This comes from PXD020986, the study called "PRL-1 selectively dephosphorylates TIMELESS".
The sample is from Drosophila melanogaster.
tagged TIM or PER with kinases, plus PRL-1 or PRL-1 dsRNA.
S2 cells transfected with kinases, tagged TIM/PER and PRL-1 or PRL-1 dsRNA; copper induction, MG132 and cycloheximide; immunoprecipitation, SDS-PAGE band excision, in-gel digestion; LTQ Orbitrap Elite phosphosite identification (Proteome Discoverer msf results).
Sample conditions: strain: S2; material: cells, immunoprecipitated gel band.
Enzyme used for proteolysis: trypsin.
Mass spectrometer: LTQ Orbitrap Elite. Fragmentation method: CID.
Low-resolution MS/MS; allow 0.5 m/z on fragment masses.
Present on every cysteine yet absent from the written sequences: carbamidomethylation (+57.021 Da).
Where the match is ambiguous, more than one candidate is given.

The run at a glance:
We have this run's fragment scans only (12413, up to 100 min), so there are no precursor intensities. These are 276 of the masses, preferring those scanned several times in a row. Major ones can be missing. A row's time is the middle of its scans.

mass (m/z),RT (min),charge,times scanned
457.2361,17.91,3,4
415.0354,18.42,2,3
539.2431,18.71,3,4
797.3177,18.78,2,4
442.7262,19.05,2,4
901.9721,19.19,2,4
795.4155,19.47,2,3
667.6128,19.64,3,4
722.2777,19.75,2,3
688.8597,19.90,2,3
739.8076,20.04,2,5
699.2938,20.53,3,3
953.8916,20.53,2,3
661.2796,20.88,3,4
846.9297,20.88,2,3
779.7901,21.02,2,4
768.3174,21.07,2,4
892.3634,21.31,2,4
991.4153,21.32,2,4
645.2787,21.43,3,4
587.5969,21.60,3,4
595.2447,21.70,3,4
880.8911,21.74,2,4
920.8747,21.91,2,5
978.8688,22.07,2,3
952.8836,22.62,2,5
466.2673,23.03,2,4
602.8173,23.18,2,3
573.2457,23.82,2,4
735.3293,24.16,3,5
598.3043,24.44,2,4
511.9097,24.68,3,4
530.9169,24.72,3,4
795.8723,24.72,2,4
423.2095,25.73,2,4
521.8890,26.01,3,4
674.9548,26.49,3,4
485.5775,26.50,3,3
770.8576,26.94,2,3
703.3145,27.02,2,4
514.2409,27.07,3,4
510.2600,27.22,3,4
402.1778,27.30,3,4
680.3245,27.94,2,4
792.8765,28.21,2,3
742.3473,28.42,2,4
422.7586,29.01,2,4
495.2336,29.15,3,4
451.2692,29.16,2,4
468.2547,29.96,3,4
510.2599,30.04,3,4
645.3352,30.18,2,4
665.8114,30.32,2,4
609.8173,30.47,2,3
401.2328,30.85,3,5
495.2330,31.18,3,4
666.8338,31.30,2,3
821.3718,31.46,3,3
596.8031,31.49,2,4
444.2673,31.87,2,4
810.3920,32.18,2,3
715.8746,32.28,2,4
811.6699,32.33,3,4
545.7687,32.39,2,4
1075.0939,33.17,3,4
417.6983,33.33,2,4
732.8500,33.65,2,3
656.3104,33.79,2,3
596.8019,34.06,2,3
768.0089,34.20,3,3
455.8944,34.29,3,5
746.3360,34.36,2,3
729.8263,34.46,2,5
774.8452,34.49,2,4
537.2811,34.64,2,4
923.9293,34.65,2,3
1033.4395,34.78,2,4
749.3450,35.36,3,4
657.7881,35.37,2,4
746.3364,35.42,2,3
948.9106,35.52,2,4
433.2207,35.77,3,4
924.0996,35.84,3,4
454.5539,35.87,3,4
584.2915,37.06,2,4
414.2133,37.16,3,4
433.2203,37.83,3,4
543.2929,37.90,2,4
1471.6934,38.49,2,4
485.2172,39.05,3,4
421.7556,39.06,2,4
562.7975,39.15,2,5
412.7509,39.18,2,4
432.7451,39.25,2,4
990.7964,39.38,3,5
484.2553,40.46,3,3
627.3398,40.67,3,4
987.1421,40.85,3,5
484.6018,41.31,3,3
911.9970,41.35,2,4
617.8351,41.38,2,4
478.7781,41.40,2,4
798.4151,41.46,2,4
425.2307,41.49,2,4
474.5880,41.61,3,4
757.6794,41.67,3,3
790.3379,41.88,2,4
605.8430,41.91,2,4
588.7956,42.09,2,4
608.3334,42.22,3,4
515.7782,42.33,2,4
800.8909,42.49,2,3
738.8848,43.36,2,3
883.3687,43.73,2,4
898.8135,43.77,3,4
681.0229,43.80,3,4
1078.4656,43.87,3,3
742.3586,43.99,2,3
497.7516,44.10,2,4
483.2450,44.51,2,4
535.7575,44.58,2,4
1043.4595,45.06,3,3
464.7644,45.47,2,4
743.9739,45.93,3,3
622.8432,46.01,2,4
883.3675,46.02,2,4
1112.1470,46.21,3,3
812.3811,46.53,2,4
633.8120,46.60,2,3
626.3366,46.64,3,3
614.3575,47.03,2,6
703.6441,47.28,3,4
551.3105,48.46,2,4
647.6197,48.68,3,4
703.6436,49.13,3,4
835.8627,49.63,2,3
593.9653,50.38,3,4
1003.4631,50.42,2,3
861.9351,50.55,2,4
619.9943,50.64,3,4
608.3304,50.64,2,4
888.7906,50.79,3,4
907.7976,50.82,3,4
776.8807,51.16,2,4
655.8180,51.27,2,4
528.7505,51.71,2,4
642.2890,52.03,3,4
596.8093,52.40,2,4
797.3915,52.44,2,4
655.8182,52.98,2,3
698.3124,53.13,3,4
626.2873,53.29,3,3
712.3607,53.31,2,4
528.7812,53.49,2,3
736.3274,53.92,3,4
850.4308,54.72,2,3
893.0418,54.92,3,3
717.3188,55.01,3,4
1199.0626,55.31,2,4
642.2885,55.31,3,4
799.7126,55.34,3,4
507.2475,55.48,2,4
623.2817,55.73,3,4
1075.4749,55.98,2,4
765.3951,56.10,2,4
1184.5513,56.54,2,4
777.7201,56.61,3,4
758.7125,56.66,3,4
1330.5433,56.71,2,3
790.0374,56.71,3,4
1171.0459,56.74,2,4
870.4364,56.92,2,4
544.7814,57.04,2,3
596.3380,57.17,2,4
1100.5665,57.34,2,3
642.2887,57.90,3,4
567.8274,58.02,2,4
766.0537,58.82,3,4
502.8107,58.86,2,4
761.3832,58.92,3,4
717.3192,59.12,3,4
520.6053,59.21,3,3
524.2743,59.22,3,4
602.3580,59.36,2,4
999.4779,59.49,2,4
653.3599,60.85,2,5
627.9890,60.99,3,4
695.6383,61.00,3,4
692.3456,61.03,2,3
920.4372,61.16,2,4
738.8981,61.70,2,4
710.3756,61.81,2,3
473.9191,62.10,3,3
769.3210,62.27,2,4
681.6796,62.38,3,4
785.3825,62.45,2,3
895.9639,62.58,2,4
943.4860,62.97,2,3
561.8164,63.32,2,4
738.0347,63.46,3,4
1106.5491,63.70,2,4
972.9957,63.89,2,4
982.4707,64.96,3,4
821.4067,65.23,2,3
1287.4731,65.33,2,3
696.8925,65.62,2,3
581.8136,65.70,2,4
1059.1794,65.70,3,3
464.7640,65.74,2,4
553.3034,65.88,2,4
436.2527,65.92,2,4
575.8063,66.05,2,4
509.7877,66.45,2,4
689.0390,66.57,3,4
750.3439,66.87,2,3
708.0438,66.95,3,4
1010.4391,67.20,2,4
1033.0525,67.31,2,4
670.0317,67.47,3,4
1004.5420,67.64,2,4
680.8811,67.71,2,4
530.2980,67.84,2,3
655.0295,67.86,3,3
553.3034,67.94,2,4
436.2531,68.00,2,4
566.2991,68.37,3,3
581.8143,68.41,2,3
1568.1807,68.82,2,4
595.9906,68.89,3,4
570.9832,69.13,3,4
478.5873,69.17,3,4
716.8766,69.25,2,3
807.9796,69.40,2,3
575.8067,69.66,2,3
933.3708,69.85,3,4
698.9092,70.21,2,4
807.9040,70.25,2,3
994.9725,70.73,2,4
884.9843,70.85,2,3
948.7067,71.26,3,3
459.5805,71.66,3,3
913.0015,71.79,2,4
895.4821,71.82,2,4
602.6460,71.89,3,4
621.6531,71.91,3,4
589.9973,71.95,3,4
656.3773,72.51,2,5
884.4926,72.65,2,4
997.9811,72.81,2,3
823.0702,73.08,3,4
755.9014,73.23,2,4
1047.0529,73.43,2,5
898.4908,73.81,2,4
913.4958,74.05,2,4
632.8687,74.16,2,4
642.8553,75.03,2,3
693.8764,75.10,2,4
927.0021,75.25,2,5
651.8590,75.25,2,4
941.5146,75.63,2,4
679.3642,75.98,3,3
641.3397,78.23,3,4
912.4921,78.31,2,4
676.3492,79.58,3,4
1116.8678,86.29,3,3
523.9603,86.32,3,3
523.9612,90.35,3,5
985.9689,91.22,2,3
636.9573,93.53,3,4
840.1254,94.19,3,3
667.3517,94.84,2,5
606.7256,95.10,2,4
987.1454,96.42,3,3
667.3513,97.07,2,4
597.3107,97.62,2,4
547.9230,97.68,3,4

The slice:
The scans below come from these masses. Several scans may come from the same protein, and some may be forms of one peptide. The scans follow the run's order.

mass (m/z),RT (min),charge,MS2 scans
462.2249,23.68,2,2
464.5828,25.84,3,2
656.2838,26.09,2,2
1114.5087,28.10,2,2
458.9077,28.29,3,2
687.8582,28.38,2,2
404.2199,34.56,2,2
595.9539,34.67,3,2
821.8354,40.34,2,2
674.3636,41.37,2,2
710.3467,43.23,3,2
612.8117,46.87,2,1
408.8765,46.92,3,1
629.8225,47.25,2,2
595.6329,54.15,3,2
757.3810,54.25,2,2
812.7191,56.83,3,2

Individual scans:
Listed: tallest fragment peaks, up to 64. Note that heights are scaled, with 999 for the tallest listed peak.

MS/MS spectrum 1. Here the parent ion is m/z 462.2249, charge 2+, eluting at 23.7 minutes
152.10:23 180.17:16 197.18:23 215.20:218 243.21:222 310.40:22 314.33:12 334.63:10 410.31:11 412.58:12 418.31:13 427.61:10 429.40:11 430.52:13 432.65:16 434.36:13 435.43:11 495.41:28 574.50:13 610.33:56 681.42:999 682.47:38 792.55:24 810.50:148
Rank 1: LEADNAYK
Certainty: firm, 99%
Lower-ranked matches: -
Source protein: Methylcytosine dioxygenase TET (Tet, M9NEY8)
Explained peaks: 681.42 y6 | 243.21 b2 | 215.20 a2 | 810.50 y7 | 610.33 y5 | 682.47 y6 13C | 495.41 y4 | 792.55 y7-18 | 310.40 y2 | 314.33 b3

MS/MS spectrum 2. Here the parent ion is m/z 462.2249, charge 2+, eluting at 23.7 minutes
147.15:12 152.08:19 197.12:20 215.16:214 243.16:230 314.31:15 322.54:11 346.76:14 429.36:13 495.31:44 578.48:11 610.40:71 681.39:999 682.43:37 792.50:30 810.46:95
The same precursor as scan 1 and at about the same time. The peaks in common include scan 1's b2, y4, y5, y6 and y7.
Rank 1: LEADNAYK
Certainty: firm, 99%
Lower-ranked matches: -
Source protein: Methylcytosine dioxygenase TET (Tet, M9NEY8)
Explained peaks: 681.39 y6 | 243.16 b2 | 215.16 a2 | 810.46 y7 | 610.40 y5 | 495.31 y4 | 682.43 y6 13C | 792.50 y7-18 | 429.36 b4 | 147.15 y1

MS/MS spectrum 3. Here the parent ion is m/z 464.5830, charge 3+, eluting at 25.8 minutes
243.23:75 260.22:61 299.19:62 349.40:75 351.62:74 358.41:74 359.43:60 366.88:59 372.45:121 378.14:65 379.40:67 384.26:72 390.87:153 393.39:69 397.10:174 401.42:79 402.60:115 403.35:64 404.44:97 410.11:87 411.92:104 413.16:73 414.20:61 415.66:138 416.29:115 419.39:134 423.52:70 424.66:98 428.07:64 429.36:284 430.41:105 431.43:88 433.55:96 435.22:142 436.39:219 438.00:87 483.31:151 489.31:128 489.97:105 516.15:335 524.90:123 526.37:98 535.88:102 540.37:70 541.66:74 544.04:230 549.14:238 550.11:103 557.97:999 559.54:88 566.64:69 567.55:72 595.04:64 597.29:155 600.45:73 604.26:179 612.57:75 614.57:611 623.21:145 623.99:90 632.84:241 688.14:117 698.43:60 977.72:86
Rank 1: QGGTRPPTAEHLK
Certainty: firm, 99%
Lower-ranked matches: -
Source protein: Methylcytosine dioxygenase TET (Tet, M9NEY8)
Explained peaks: 557.97 b11-18^2+ | 614.57 b12-18^2+ | 516.15 y9-18^2+ or y9-17^2+ | 632.84 y12^2+ | 604.26 y11^2+ | 397.10 y3 | 597.29 y5 or b6 | 623.21 b12^2+ or y12-18^2+ | 489.31 b10-18^2+ | 524.90 y9^2+ | 526.37 y4 | 424.66 b9-18^2+ | 433.55 b9^2+ | 260.22 y2 | 698.43 y6

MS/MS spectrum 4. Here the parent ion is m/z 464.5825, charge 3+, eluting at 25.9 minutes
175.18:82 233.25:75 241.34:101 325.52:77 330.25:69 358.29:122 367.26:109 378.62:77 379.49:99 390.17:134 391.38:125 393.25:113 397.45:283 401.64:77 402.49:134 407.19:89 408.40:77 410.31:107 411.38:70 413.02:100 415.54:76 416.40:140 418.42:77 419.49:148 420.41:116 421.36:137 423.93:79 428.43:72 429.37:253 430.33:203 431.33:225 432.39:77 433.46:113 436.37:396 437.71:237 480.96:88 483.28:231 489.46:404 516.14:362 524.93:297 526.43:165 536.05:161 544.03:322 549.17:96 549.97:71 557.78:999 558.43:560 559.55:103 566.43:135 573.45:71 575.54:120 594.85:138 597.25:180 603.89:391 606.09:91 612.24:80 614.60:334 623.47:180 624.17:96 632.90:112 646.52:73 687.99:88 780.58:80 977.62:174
The same precursor as scan 3 and at about the same time. Recurring here: that scan's y4, y9^2+ and y11^2+.
Rank 1: QGGTRPPTAEHLK
Certainty: firm, 99%
Lower-ranked matches: -
Source protein: Methylcytosine dioxygenase TET (Tet, M9NEY8)
Explained peaks: 557.78 b11-18^2+ | 489.46 b10-18^2+ | 603.89 y11^2+ | 614.60 b12-18^2+ | 524.93 y9^2+ | 483.28 b5-17 | 597.25 b6 or y5 | 623.47 b12^2+ or y12-18^2+ | 526.43 y4 | 575.54 y10^2+

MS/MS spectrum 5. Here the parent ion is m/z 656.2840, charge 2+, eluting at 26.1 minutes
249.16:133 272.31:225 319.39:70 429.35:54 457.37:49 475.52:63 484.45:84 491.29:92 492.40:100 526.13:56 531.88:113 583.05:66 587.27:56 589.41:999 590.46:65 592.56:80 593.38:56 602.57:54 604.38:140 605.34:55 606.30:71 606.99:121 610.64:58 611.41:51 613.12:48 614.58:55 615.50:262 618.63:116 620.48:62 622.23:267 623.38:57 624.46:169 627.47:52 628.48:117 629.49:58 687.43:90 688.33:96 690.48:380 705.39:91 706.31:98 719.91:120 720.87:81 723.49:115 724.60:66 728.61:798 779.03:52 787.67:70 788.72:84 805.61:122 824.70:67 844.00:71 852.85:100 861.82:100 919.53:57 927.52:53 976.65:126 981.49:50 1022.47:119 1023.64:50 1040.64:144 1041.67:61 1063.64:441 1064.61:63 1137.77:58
Rank 1: TM(+15.99)SGNDTPGYPR
Certainty: firm, 99%
Lower-ranked matches: -
Source protein: Methylcytosine dioxygenase TET (Tet, M9NEY8)
Explained peaks: 589.41 y5 | 1063.64 y10 | 690.48 y6 | 622.23 b6 | 272.31 y2 | 1040.64 b10 | 604.38 b6-18 | 249.16 b2 | 976.65 y9 | 805.61 y7 | 1022.47 b10-18 | 723.49 b7 | 492.40 y4 | 706.31 b7-17 | 705.39 b7-18 | 724.60 b7 13C | 590.46 y5 13C | 1064.61 y10 13C | 1041.67 b10 13C | 1137.77 b11 | 919.53 y8 | 623.38 b6 13C

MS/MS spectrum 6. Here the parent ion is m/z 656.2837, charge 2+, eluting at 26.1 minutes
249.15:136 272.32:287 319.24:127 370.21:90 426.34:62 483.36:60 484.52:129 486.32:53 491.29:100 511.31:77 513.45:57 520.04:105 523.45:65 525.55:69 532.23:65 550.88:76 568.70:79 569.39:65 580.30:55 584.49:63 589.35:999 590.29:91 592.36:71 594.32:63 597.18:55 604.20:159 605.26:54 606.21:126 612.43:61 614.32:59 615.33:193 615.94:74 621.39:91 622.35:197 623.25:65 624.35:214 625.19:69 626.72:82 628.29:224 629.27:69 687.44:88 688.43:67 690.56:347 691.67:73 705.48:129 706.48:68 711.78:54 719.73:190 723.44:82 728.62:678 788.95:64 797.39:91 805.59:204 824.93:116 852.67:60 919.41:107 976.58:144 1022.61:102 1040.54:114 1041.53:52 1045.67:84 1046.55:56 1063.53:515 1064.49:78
The same precursor as scan 5 and at about the same time. Shared peaks include scan 5's b10, y2, y5, y6, y7, y8, y9 and y10.
Rank 1: TM(+15.99)SGNDTPGYPR
Certainty: firm, 99%
Lower-ranked matches: -
Source protein: Methylcytosine dioxygenase TET (Tet, M9NEY8)
Explained peaks: 589.35 y5 | 1063.53 y10 | 690.56 y6 | 272.32 y2 | 805.59 y7 | 622.35 b6 | 604.20 b6-18 | 976.58 y9 | 249.15 b2 | 705.48 b7-18 | 606.21 y11^2+ | 1040.54 b10 | 919.41 y8 | 1022.61 b10-18 | 590.29 y5 13C | 1045.67 y10-18 | 723.44 b7 | 1064.49 y10 13C | 691.67 y6 13C | 623.25 b6 13C | 594.32 a6 | 1041.53 b10 13C

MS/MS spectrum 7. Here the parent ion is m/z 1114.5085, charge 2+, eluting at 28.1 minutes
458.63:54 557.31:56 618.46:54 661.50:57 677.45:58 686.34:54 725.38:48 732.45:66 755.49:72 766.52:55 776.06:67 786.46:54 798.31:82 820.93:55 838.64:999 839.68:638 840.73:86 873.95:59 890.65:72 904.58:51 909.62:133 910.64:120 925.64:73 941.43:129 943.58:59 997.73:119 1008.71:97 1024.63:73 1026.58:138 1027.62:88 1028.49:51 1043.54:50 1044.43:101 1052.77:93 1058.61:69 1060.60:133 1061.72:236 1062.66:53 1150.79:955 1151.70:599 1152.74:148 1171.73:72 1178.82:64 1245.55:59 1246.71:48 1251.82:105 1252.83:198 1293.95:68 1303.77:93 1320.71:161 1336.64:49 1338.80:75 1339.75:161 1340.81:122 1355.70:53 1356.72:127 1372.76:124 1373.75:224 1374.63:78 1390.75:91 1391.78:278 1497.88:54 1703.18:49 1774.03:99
Rank 1: SNQSNNSSASTPGSAPPSTPSPR
Certainty: good, 90%
Lower-ranked matches: -
Source protein: Methylcytosine dioxygenase TET (Tet, M9NEY8)
Explained peaks: 838.64 y8 | 1150.79 y12 | 839.68 y8 13C | 1151.70 y12 13C | 1391.78 y15-18 | 1373.75 b15-17 | 1320.71 y14-18 | 909.62 y9 | 1060.60 b11-18 | 1372.76 b15-18 | 1251.82 y13 | 1390.75 b15 | 1374.63 b15-17 13C | 1338.80 y14 | 890.65 b9 | 732.45 b7 | 557.31 y5

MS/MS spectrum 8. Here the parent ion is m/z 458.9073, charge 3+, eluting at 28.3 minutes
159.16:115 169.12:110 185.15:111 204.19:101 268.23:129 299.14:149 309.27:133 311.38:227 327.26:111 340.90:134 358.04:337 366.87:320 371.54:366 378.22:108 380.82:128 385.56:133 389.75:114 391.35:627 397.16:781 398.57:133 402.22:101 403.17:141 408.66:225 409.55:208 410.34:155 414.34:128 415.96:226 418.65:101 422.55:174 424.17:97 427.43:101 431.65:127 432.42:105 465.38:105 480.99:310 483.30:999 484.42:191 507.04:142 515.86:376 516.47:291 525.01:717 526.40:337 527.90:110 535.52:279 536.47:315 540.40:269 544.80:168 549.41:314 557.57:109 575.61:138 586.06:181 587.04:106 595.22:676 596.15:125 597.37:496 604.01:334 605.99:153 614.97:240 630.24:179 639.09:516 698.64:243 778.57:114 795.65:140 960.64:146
Relative to scan 4, the neutral mass is about 17.03 Da lighter. Recurring here: that scan's y4, y9^2+, y10^2+ and y11^2+.
Rank 1: (-17.03)-QGGTRPPTAEHLK
Certainty: firm, 99%
Lower-ranked matches: -
Source protein: Methylcytosine dioxygenase TET (Tet, M9NEY8)
Explained peaks: 483.30 b5 | 397.16 y3 or y11-18^3+ | 525.01 y9^2+ | 597.37 y5 | 526.40 y4 | 604.01 y11^2+ | 549.41 b11-18^2+ | 480.99 b10-18^2+ | 614.97 b12^2+ | 484.42 b5 13C | 605.99 b12-18^2+ | 299.14 a4 or y5^2+ | 575.61 y10^2+ | 398.57 y7^2+ | 380.82 b8-18^2+ | 327.26 b4 | 169.12 b2

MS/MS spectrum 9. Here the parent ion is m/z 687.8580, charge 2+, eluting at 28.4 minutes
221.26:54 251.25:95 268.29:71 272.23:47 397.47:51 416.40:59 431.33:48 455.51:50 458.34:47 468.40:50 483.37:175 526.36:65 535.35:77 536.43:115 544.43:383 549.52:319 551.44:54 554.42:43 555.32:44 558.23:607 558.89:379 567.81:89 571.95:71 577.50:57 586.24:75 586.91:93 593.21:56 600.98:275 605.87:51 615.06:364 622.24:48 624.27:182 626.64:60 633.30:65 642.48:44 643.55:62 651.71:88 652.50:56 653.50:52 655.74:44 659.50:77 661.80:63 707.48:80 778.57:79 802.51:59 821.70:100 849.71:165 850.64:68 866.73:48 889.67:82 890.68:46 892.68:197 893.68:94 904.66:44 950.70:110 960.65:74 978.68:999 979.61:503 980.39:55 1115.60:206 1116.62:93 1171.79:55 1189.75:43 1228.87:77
Same neutral mass as scan 8, at another charge and at about the same time. The peaks in common include scan 8's b5, b12^2+ and y4.
Rank 1: (-17.03)-QGGTRPPTAEHLK
Certainty: firm, 99%
Lower-ranked matches: -
Source protein: Methylcytosine dioxygenase TET (Tet, M9NEY8)
Explained peaks: 978.68 b10 | 979.61 b10 13C | 615.06 b12^2+ | 549.52 b11-18^2+ | 1115.60 b11 | 892.68 y8 | 483.37 b5 | 849.71 b9 | 950.70 a10 | 893.68 y8 13C | 1116.62 b11 13C | 659.50 b7-18 | 1228.87 b12 | 960.65 b10-18 | 850.64 b9 13C | 526.36 y4 | 397.47 y3 | 455.51 a5 | 1189.75 y11-17

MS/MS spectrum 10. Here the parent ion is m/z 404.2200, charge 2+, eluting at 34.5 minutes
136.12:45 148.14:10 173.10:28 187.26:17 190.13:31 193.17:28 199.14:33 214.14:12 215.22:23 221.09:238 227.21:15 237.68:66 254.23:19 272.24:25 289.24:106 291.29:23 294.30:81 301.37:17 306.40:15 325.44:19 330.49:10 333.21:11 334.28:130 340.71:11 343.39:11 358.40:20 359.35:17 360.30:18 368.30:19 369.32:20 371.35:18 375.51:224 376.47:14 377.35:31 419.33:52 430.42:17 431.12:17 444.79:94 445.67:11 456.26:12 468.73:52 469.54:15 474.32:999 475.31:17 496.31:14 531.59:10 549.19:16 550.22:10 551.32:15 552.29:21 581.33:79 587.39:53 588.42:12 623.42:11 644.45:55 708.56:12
Rank 1: YGLPTTR
Certainty: firm, 98%
Lower-ranked matches: -
Source protein: Methylcytosine dioxygenase TET (Tet, M9NEY8)
Explained peaks: 474.32 y4 | 221.09 b2 | 334.28 b3 | 294.30 y5^2+ | 237.68 y4^2+ | 644.45 y6 | 587.39 y5 | 377.35 y3 | 193.17 a2 | 475.31 y4 13C | 588.42 y5 13C

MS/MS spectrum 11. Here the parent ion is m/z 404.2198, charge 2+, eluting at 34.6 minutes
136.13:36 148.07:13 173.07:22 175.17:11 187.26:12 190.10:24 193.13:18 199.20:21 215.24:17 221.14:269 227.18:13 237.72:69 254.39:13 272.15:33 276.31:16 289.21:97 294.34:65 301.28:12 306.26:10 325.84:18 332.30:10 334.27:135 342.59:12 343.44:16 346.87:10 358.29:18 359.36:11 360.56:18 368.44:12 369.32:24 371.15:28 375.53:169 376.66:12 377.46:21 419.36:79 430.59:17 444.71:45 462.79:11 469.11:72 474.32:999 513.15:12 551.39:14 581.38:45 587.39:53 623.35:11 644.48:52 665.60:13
The same precursor as scan 10 and at about the same time. Recurring here: that scan's b2, b3, y4, y4^2+, y5, y5^2+ and y6.
Rank 1: YGLPTTR
Certainty: firm, 99%
Lower-ranked matches: -
Source protein: Methylcytosine dioxygenase TET (Tet, M9NEY8)
Explained peaks: 474.32 y4 | 221.14 b2 | 334.27 b3 | 237.72 y4^2+ | 294.34 y5^2+ | 587.39 y5 | 644.48 y6

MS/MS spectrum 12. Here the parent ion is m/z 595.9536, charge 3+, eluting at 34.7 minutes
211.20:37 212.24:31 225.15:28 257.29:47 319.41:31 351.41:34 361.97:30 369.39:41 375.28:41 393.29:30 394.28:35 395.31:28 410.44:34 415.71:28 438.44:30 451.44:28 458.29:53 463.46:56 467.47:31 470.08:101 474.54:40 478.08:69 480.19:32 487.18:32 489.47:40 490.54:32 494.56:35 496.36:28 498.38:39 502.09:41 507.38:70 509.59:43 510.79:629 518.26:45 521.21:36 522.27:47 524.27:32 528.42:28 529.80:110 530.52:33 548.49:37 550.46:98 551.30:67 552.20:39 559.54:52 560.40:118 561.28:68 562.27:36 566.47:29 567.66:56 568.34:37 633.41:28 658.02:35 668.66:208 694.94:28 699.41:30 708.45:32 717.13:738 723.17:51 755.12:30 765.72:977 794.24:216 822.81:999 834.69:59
Rank 1: AAGGPPPGQDYHSQYIK
Certainty: firm, 99%
Lower-ranked matches: -
Source protein: Methylcytosine dioxygenase TET (Tet, M9NEY8)
Explained peaks: 822.81 y15^2+ | 765.72 y13^2+ | 717.13 y12^2+ | 510.79 y13^3+ | 794.24 y14^2+ | 668.66 y11^2+ | 529.80 y14^3+ | 470.08 y7^2+

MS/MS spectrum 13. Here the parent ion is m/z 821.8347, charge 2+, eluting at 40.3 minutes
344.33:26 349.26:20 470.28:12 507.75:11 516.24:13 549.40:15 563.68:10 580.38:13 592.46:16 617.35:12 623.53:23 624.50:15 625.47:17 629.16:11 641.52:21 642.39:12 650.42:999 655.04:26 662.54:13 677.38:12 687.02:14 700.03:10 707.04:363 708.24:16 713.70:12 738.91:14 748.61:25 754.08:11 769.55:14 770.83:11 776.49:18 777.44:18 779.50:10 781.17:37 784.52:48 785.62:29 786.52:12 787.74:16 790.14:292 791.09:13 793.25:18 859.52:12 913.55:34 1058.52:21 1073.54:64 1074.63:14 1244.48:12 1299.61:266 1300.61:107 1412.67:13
Rank 1: TEIPECECFQSDK
Certainty: firm, 99%
Lower-ranked matches: -
Source protein: Methylcytosine dioxygenase TET (Tet, M9NEY8)
Explained peaks: 650.42 y10^2+ | 707.04 y11^2+ | 1299.61 y10 | 1300.61 y10 13C | 1073.54 y8 | 784.52 y6 | 913.55 y7 | 785.62 y6 13C | 344.33 b3 | 641.52 y10-18^2+ | 349.26 y3 | 1074.63 y8 13C | 859.52 b7

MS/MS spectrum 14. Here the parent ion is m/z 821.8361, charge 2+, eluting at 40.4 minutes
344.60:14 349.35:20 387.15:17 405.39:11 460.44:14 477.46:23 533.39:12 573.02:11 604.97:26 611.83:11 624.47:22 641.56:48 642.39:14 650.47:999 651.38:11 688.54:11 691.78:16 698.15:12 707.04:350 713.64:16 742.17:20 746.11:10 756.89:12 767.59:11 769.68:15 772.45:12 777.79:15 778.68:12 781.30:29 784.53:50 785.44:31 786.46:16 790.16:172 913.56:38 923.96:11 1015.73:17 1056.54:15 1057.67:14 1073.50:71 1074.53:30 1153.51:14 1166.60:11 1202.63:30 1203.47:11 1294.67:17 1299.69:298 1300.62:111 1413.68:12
Same precursor as scan 13 and at about the same time. The peaks in common include scan 13's y3, y6, y7, y8, y10, y10^2+ and y11^2+.
Rank 1: TEIPECECFQSDK
Certainty: firm, 99%
Lower-ranked matches: -
Source protein: Methylcytosine dioxygenase TET (Tet, M9NEY8)
Explained peaks: 650.47 y10^2+ | 707.04 y11^2+ | 1299.69 y10 | 1300.62 y10 13C | 1073.50 y8 | 784.53 y6 | 641.56 y10-18^2+ | 913.56 y7 | 785.44 y6 13C | 1074.53 y8 13C | 1202.63 y9 | 477.46 y4 | 624.47 y5 | 349.35 y3 | 1294.67 b10 | 1203.47 y9 13C | 1166.60 b9

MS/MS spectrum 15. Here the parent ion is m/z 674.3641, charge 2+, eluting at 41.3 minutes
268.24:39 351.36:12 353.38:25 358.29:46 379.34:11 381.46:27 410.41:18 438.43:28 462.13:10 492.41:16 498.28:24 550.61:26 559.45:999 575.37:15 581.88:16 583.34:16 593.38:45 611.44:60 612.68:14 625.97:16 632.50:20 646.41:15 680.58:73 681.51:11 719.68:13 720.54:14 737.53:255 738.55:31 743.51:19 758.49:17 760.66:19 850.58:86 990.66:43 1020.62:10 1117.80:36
Rank 1: TEPGLLGPPQPNK
Certainty: firm, 99%
Lower-ranked matches: -
Source protein: Methylcytosine dioxygenase TET (Tet, M9NEY8)
Explained peaks: 559.45 y11^2+ | 737.53 y7 | 850.58 y8 | 680.58 y6 | 611.44 b6 | 358.29 y3 | 593.38 b6-18 | 990.66 b10 | 1117.80 y11 | 738.55 y7 13C | 498.28 b5 | 681.51 y6 13C

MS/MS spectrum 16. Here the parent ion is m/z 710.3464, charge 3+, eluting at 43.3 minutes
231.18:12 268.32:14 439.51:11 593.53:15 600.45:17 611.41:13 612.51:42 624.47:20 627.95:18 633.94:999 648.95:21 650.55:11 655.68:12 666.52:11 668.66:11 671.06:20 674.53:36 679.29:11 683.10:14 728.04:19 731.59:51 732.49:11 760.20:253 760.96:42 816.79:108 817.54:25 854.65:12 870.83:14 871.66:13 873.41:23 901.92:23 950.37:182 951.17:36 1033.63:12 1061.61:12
Rank 1: TEPGLLGPPQPNKM(+15.99)EGYER
Certainty: good, 90%
Lower-ranked matches: -
Source protein: Methylcytosine dioxygenase TET (Tet, M9NEY8)
Explained peaks: 633.94 y17^3+ | 760.20 y13^2+ | 950.37 y17^2+ | 816.79 y14^2+ | 731.59 y12^2+ | 901.92 y16^2+ | 873.41 y15^2+

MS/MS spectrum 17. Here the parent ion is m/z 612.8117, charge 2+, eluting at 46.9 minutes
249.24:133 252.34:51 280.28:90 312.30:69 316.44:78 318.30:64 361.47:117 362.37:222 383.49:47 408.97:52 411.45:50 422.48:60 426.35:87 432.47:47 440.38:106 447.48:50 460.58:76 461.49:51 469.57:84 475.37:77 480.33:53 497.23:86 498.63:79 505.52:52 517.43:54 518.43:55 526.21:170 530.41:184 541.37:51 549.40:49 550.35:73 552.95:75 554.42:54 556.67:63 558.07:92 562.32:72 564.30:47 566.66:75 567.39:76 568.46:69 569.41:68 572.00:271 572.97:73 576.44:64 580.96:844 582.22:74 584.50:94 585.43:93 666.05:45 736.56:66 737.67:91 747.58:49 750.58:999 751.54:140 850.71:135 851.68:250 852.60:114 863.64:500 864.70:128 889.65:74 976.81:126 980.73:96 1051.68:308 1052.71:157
Rank 1: M(+15.99)TLIFYQHR
Certainty: firm, 98%
Lower-ranked matches: -
Source protein: Methylcytosine dioxygenase TET (Tet, M9NEY8)
Explained peaks: 750.58 y5 | 863.64 y6 | 362.37 b3 | 530.41 y8-18^2+ | 751.54 y5 13C | 249.24 b2 | 864.70 y6 13C | 976.81 y7 | 440.38 y3 | 475.37 b4 | 312.30 y2 | 422.48 y3-18 | 432.47 y6^2+

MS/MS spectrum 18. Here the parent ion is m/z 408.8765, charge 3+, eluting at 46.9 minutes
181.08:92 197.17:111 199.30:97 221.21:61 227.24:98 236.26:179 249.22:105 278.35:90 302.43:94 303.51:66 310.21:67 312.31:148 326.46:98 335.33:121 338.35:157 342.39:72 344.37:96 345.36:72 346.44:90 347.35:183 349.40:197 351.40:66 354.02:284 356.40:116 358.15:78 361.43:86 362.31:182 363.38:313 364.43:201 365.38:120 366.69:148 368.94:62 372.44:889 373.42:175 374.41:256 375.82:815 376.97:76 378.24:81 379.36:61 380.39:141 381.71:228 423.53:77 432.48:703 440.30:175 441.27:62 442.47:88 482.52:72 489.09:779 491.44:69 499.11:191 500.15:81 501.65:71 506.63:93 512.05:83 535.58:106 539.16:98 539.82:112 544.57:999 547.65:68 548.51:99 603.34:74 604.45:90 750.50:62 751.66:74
Same neutral mass as scan 17, at another charge and at about the same time. Shared peaks include that scan's b2, b3, y2, y3, y5 and y6^2+.
Rank 1: M(+15.99)TLIFYQHR
Certainty: firm, 99%
Lower-ranked matches: -
Source protein: Methylcytosine dioxygenase TET (Tet, M9NEY8)
Explained peaks: 375.82 y5^2+ | 489.09 y7^2+ | 432.48 y6^2+ | 362.31 b3 | 440.30 y3 | 312.31 y2 | 249.22 b2 | 302.43 y4^2+ | 603.34 y4 | 750.50 y5 | 441.27 y3 13C | 221.21 a2

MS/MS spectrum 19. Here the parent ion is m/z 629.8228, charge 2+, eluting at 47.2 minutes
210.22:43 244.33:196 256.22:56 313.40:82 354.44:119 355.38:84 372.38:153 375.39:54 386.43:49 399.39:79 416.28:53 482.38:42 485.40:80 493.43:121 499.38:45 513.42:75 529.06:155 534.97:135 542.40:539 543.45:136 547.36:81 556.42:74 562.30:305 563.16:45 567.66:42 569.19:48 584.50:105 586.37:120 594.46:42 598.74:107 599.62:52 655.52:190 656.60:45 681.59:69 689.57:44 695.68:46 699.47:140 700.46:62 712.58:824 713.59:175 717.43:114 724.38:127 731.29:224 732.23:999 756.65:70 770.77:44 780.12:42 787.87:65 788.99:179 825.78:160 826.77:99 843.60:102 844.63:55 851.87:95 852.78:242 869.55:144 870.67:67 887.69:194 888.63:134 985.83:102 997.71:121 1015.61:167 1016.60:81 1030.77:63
Rank 1: DGTCLGLGIQPK
Certainty: firm, 99%
Lower-ranked matches: -
Source protein: Methylcytosine dioxygenase TET (Tet, M9NEY8)
Explained peaks: 712.58 y7 | 542.40 y5 | 244.33 y2 | 887.69 b9 | 655.52 y6 | 713.59 y7 13C | 1015.61 b10 | 825.78 y8 | 372.38 y3 | 869.55 b9-18 | 699.47 b7-18 | 543.45 y5 13C | 888.63 b9 13C | 997.71 b10-18 | 493.43 y9^2+ | 586.37 b6-18 | 354.44 y3-18 | 717.43 b7 | 985.83 y9 | 826.77 y8 13C | 547.36 b5 | 1016.60 b10 13C | 485.40 y4 | 870.67 b9-18 13C | 256.22 b3-18 | 416.28 b4-18 | 656.60 y6 13C

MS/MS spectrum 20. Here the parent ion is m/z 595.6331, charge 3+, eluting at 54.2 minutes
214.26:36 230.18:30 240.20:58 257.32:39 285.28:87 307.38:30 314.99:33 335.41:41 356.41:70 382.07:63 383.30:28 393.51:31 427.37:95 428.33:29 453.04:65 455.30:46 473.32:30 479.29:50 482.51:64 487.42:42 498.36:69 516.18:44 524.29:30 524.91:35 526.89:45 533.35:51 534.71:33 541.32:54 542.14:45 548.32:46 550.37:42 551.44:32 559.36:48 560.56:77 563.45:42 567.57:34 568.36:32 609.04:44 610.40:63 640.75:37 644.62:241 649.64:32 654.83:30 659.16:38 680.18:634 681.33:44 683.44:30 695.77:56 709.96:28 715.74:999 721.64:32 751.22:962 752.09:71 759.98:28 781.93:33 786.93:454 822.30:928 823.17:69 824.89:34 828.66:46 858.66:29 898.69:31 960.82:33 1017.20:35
Rank 1: AAAAAAAAAEAAAEIDRDR
Certainty: firm, 99%
Lower-ranked matches: -
Source protein: Methylcytosine dioxygenase TET (Tet, M9NEY8)
Explained peaks: 715.74 y14^2+ | 751.22 y15^2+ | 822.30 y17^2+ | 680.18 y13^2+ | 644.62 y12^2+ | 427.37 b6 | 285.28 b4 | 356.41 b5 | 498.36 b7 | 609.04 y11^2+ | 214.26 b3

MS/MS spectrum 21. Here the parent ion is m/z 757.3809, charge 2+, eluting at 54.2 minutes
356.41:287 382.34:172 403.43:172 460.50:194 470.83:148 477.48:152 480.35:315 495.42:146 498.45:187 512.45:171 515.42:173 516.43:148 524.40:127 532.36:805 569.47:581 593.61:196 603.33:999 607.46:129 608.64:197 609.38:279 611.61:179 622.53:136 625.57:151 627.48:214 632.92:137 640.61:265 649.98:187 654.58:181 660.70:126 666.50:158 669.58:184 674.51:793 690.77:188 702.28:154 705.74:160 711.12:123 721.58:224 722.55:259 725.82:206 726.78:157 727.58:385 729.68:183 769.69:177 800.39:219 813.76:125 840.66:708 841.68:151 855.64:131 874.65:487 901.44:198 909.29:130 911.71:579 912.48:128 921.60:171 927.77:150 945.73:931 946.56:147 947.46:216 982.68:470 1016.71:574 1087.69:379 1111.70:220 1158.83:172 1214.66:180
Rank 1: AAAAAAAAAEAAAEIDR
Certainty: firm, 99%
Lower-ranked matches: -
Source protein: Methylcytosine dioxygenase TET (Tet, M9NEY8)
Explained peaks: 603.33 y5 | 945.73 y9 | 532.36 y4 | 674.51 y6 | 840.66 b11 | 569.47 b8 | 911.71 b12 | 1016.71 y10 | 874.65 y8 | 982.68 b13 | 727.58 y7-18 | 1087.69 y11 | 480.35 b7-18 | 356.41 b5 | 640.61 b9 | 1111.70 b14 | 498.45 b7 | 769.69 b10 | 515.42 y4-17 | 1158.83 y12 | 403.43 y3 | 841.68 b11 13C | 946.56 y9 13C | 622.53 b9-18

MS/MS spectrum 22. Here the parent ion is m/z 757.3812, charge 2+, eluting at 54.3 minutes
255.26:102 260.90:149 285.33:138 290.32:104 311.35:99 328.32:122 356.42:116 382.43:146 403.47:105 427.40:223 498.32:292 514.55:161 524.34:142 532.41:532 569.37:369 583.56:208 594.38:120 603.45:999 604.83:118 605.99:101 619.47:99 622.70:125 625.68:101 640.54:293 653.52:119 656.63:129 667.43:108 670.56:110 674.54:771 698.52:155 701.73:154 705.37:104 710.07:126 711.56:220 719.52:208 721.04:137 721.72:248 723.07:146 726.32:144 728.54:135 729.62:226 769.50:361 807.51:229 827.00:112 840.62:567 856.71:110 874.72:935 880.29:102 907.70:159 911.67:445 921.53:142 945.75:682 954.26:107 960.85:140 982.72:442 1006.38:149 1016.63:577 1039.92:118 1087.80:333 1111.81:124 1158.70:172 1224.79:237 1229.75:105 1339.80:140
Same precursor as scan 21 and at about the same time. Shared peaks include that scan's y4, y5, y6, y8, y9, y10, y11 and y12.
Rank 1: AAAAAAAAAEAAAEIDR
Certainty: firm, 99%
Lower-ranked matches: -
Source protein: Methylcytosine dioxygenase TET (Tet, M9NEY8)
Explained peaks: 603.45 y5 | 874.72 y8 | 674.54 y6 | 945.75 y9 | 1016.63 y10 | 840.62 b11 | 532.41 y4 | 911.67 b12 | 982.72 b13 | 569.37 b8 | 769.50 b10 | 1087.80 y11 | 640.54 b9 | 498.32 b7 | 1224.79 b15 | 427.40 b6 | 1158.70 y12 | 1339.80 b16 | 285.33 b4 | 728.54 y7-17 | 1111.81 b14 | 328.32 a5 | 356.42 b5 | 1229.75 y13 | 403.47 y3 | 290.32 y2

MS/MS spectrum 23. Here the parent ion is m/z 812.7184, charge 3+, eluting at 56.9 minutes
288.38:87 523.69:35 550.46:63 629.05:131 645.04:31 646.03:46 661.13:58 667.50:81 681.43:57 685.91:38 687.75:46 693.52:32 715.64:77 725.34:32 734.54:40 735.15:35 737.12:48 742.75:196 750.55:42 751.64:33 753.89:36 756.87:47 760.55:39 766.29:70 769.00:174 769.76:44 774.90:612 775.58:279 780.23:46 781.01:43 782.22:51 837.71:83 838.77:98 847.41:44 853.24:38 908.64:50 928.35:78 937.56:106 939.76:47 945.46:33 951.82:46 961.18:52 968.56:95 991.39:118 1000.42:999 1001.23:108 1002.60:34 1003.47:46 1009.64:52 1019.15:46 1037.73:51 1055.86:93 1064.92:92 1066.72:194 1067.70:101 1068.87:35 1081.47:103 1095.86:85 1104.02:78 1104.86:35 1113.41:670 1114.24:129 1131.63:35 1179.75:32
Rank 1: NPPEPGTYYTHLGTASSLM(+15.99)DLR
Certainty: firm, 99%
Lower-ranked matches: -
Source protein: Methylcytosine dioxygenase TET (Tet, M9NEY8)
Explained peaks: 1000.42 y18^2+ | 1113.41 y20^2+ | 774.90 y21^3+ | 742.75 y20^3+ | 1066.72 y10 | 1067.70 y10 13C | 1055.86 y19-18^2+ | 1064.92 y19^2+ | 288.38 y2 | 837.71 y7 | 550.46 y4 | 1009.64 y9 | 908.64 y8 | 951.82 y17^2+ | 750.55 y6 | 1131.63 b21^2+ | 1002.60 b9-17 | 693.52 b7 | 1179.75 y11

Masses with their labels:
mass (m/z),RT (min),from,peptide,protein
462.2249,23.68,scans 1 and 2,LEADNAYK,Tet
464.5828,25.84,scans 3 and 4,QGGTRPPTAEHLK,Tet
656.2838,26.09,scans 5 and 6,TM(+15.99)SGNDTPGYPR,Tet
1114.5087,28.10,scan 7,SNQSNNSSASTPGSAPPSTPSPR,Tet
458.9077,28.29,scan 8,(-17.03)-QGGTRPPTAEHLK,Tet
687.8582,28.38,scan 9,(-17.03)-QGGTRPPTAEHLK,Tet
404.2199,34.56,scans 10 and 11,YGLPTTR,Tet
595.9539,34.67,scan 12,AAGGPPPGQDYHSQYIK,Tet
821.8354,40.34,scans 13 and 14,TEIPECECFQSDK,Tet
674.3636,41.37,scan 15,TEPGLLGPPQPNK,Tet
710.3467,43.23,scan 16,TEPGLLGPPQPNKM(+15.99)EGYER,Tet
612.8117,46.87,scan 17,M(+15.99)TLIFYQHR,Tet
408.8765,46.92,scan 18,M(+15.99)TLIFYQHR,Tet
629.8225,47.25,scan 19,DGTCLGLGIQPK,Tet
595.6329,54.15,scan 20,AAAAAAAAAEAAAEIDRDR,Tet
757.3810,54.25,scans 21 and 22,AAAAAAAAAEAAAEIDR,Tet
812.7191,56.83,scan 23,NPPEPGTYYTHLGTASSLM(+15.99)DLR,Tet

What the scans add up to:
- Scans 1, 2, 3, 4, 5, 6, 7, 8, 9, 10, 11, 12, 13, 14, 15, 16, 17, 18, 19, 20, 21, 22 and 23: 14 peptides of Methylcytosine dioxygenase TET (Tet, M9NEY8). These scans cover residues 951-962, 1301-1319, 1342-1377, 1548-1572, 1633-1667, 1745-1752, 1761-1767, 2047-2069 and 2658-2666 of its 2860 residues.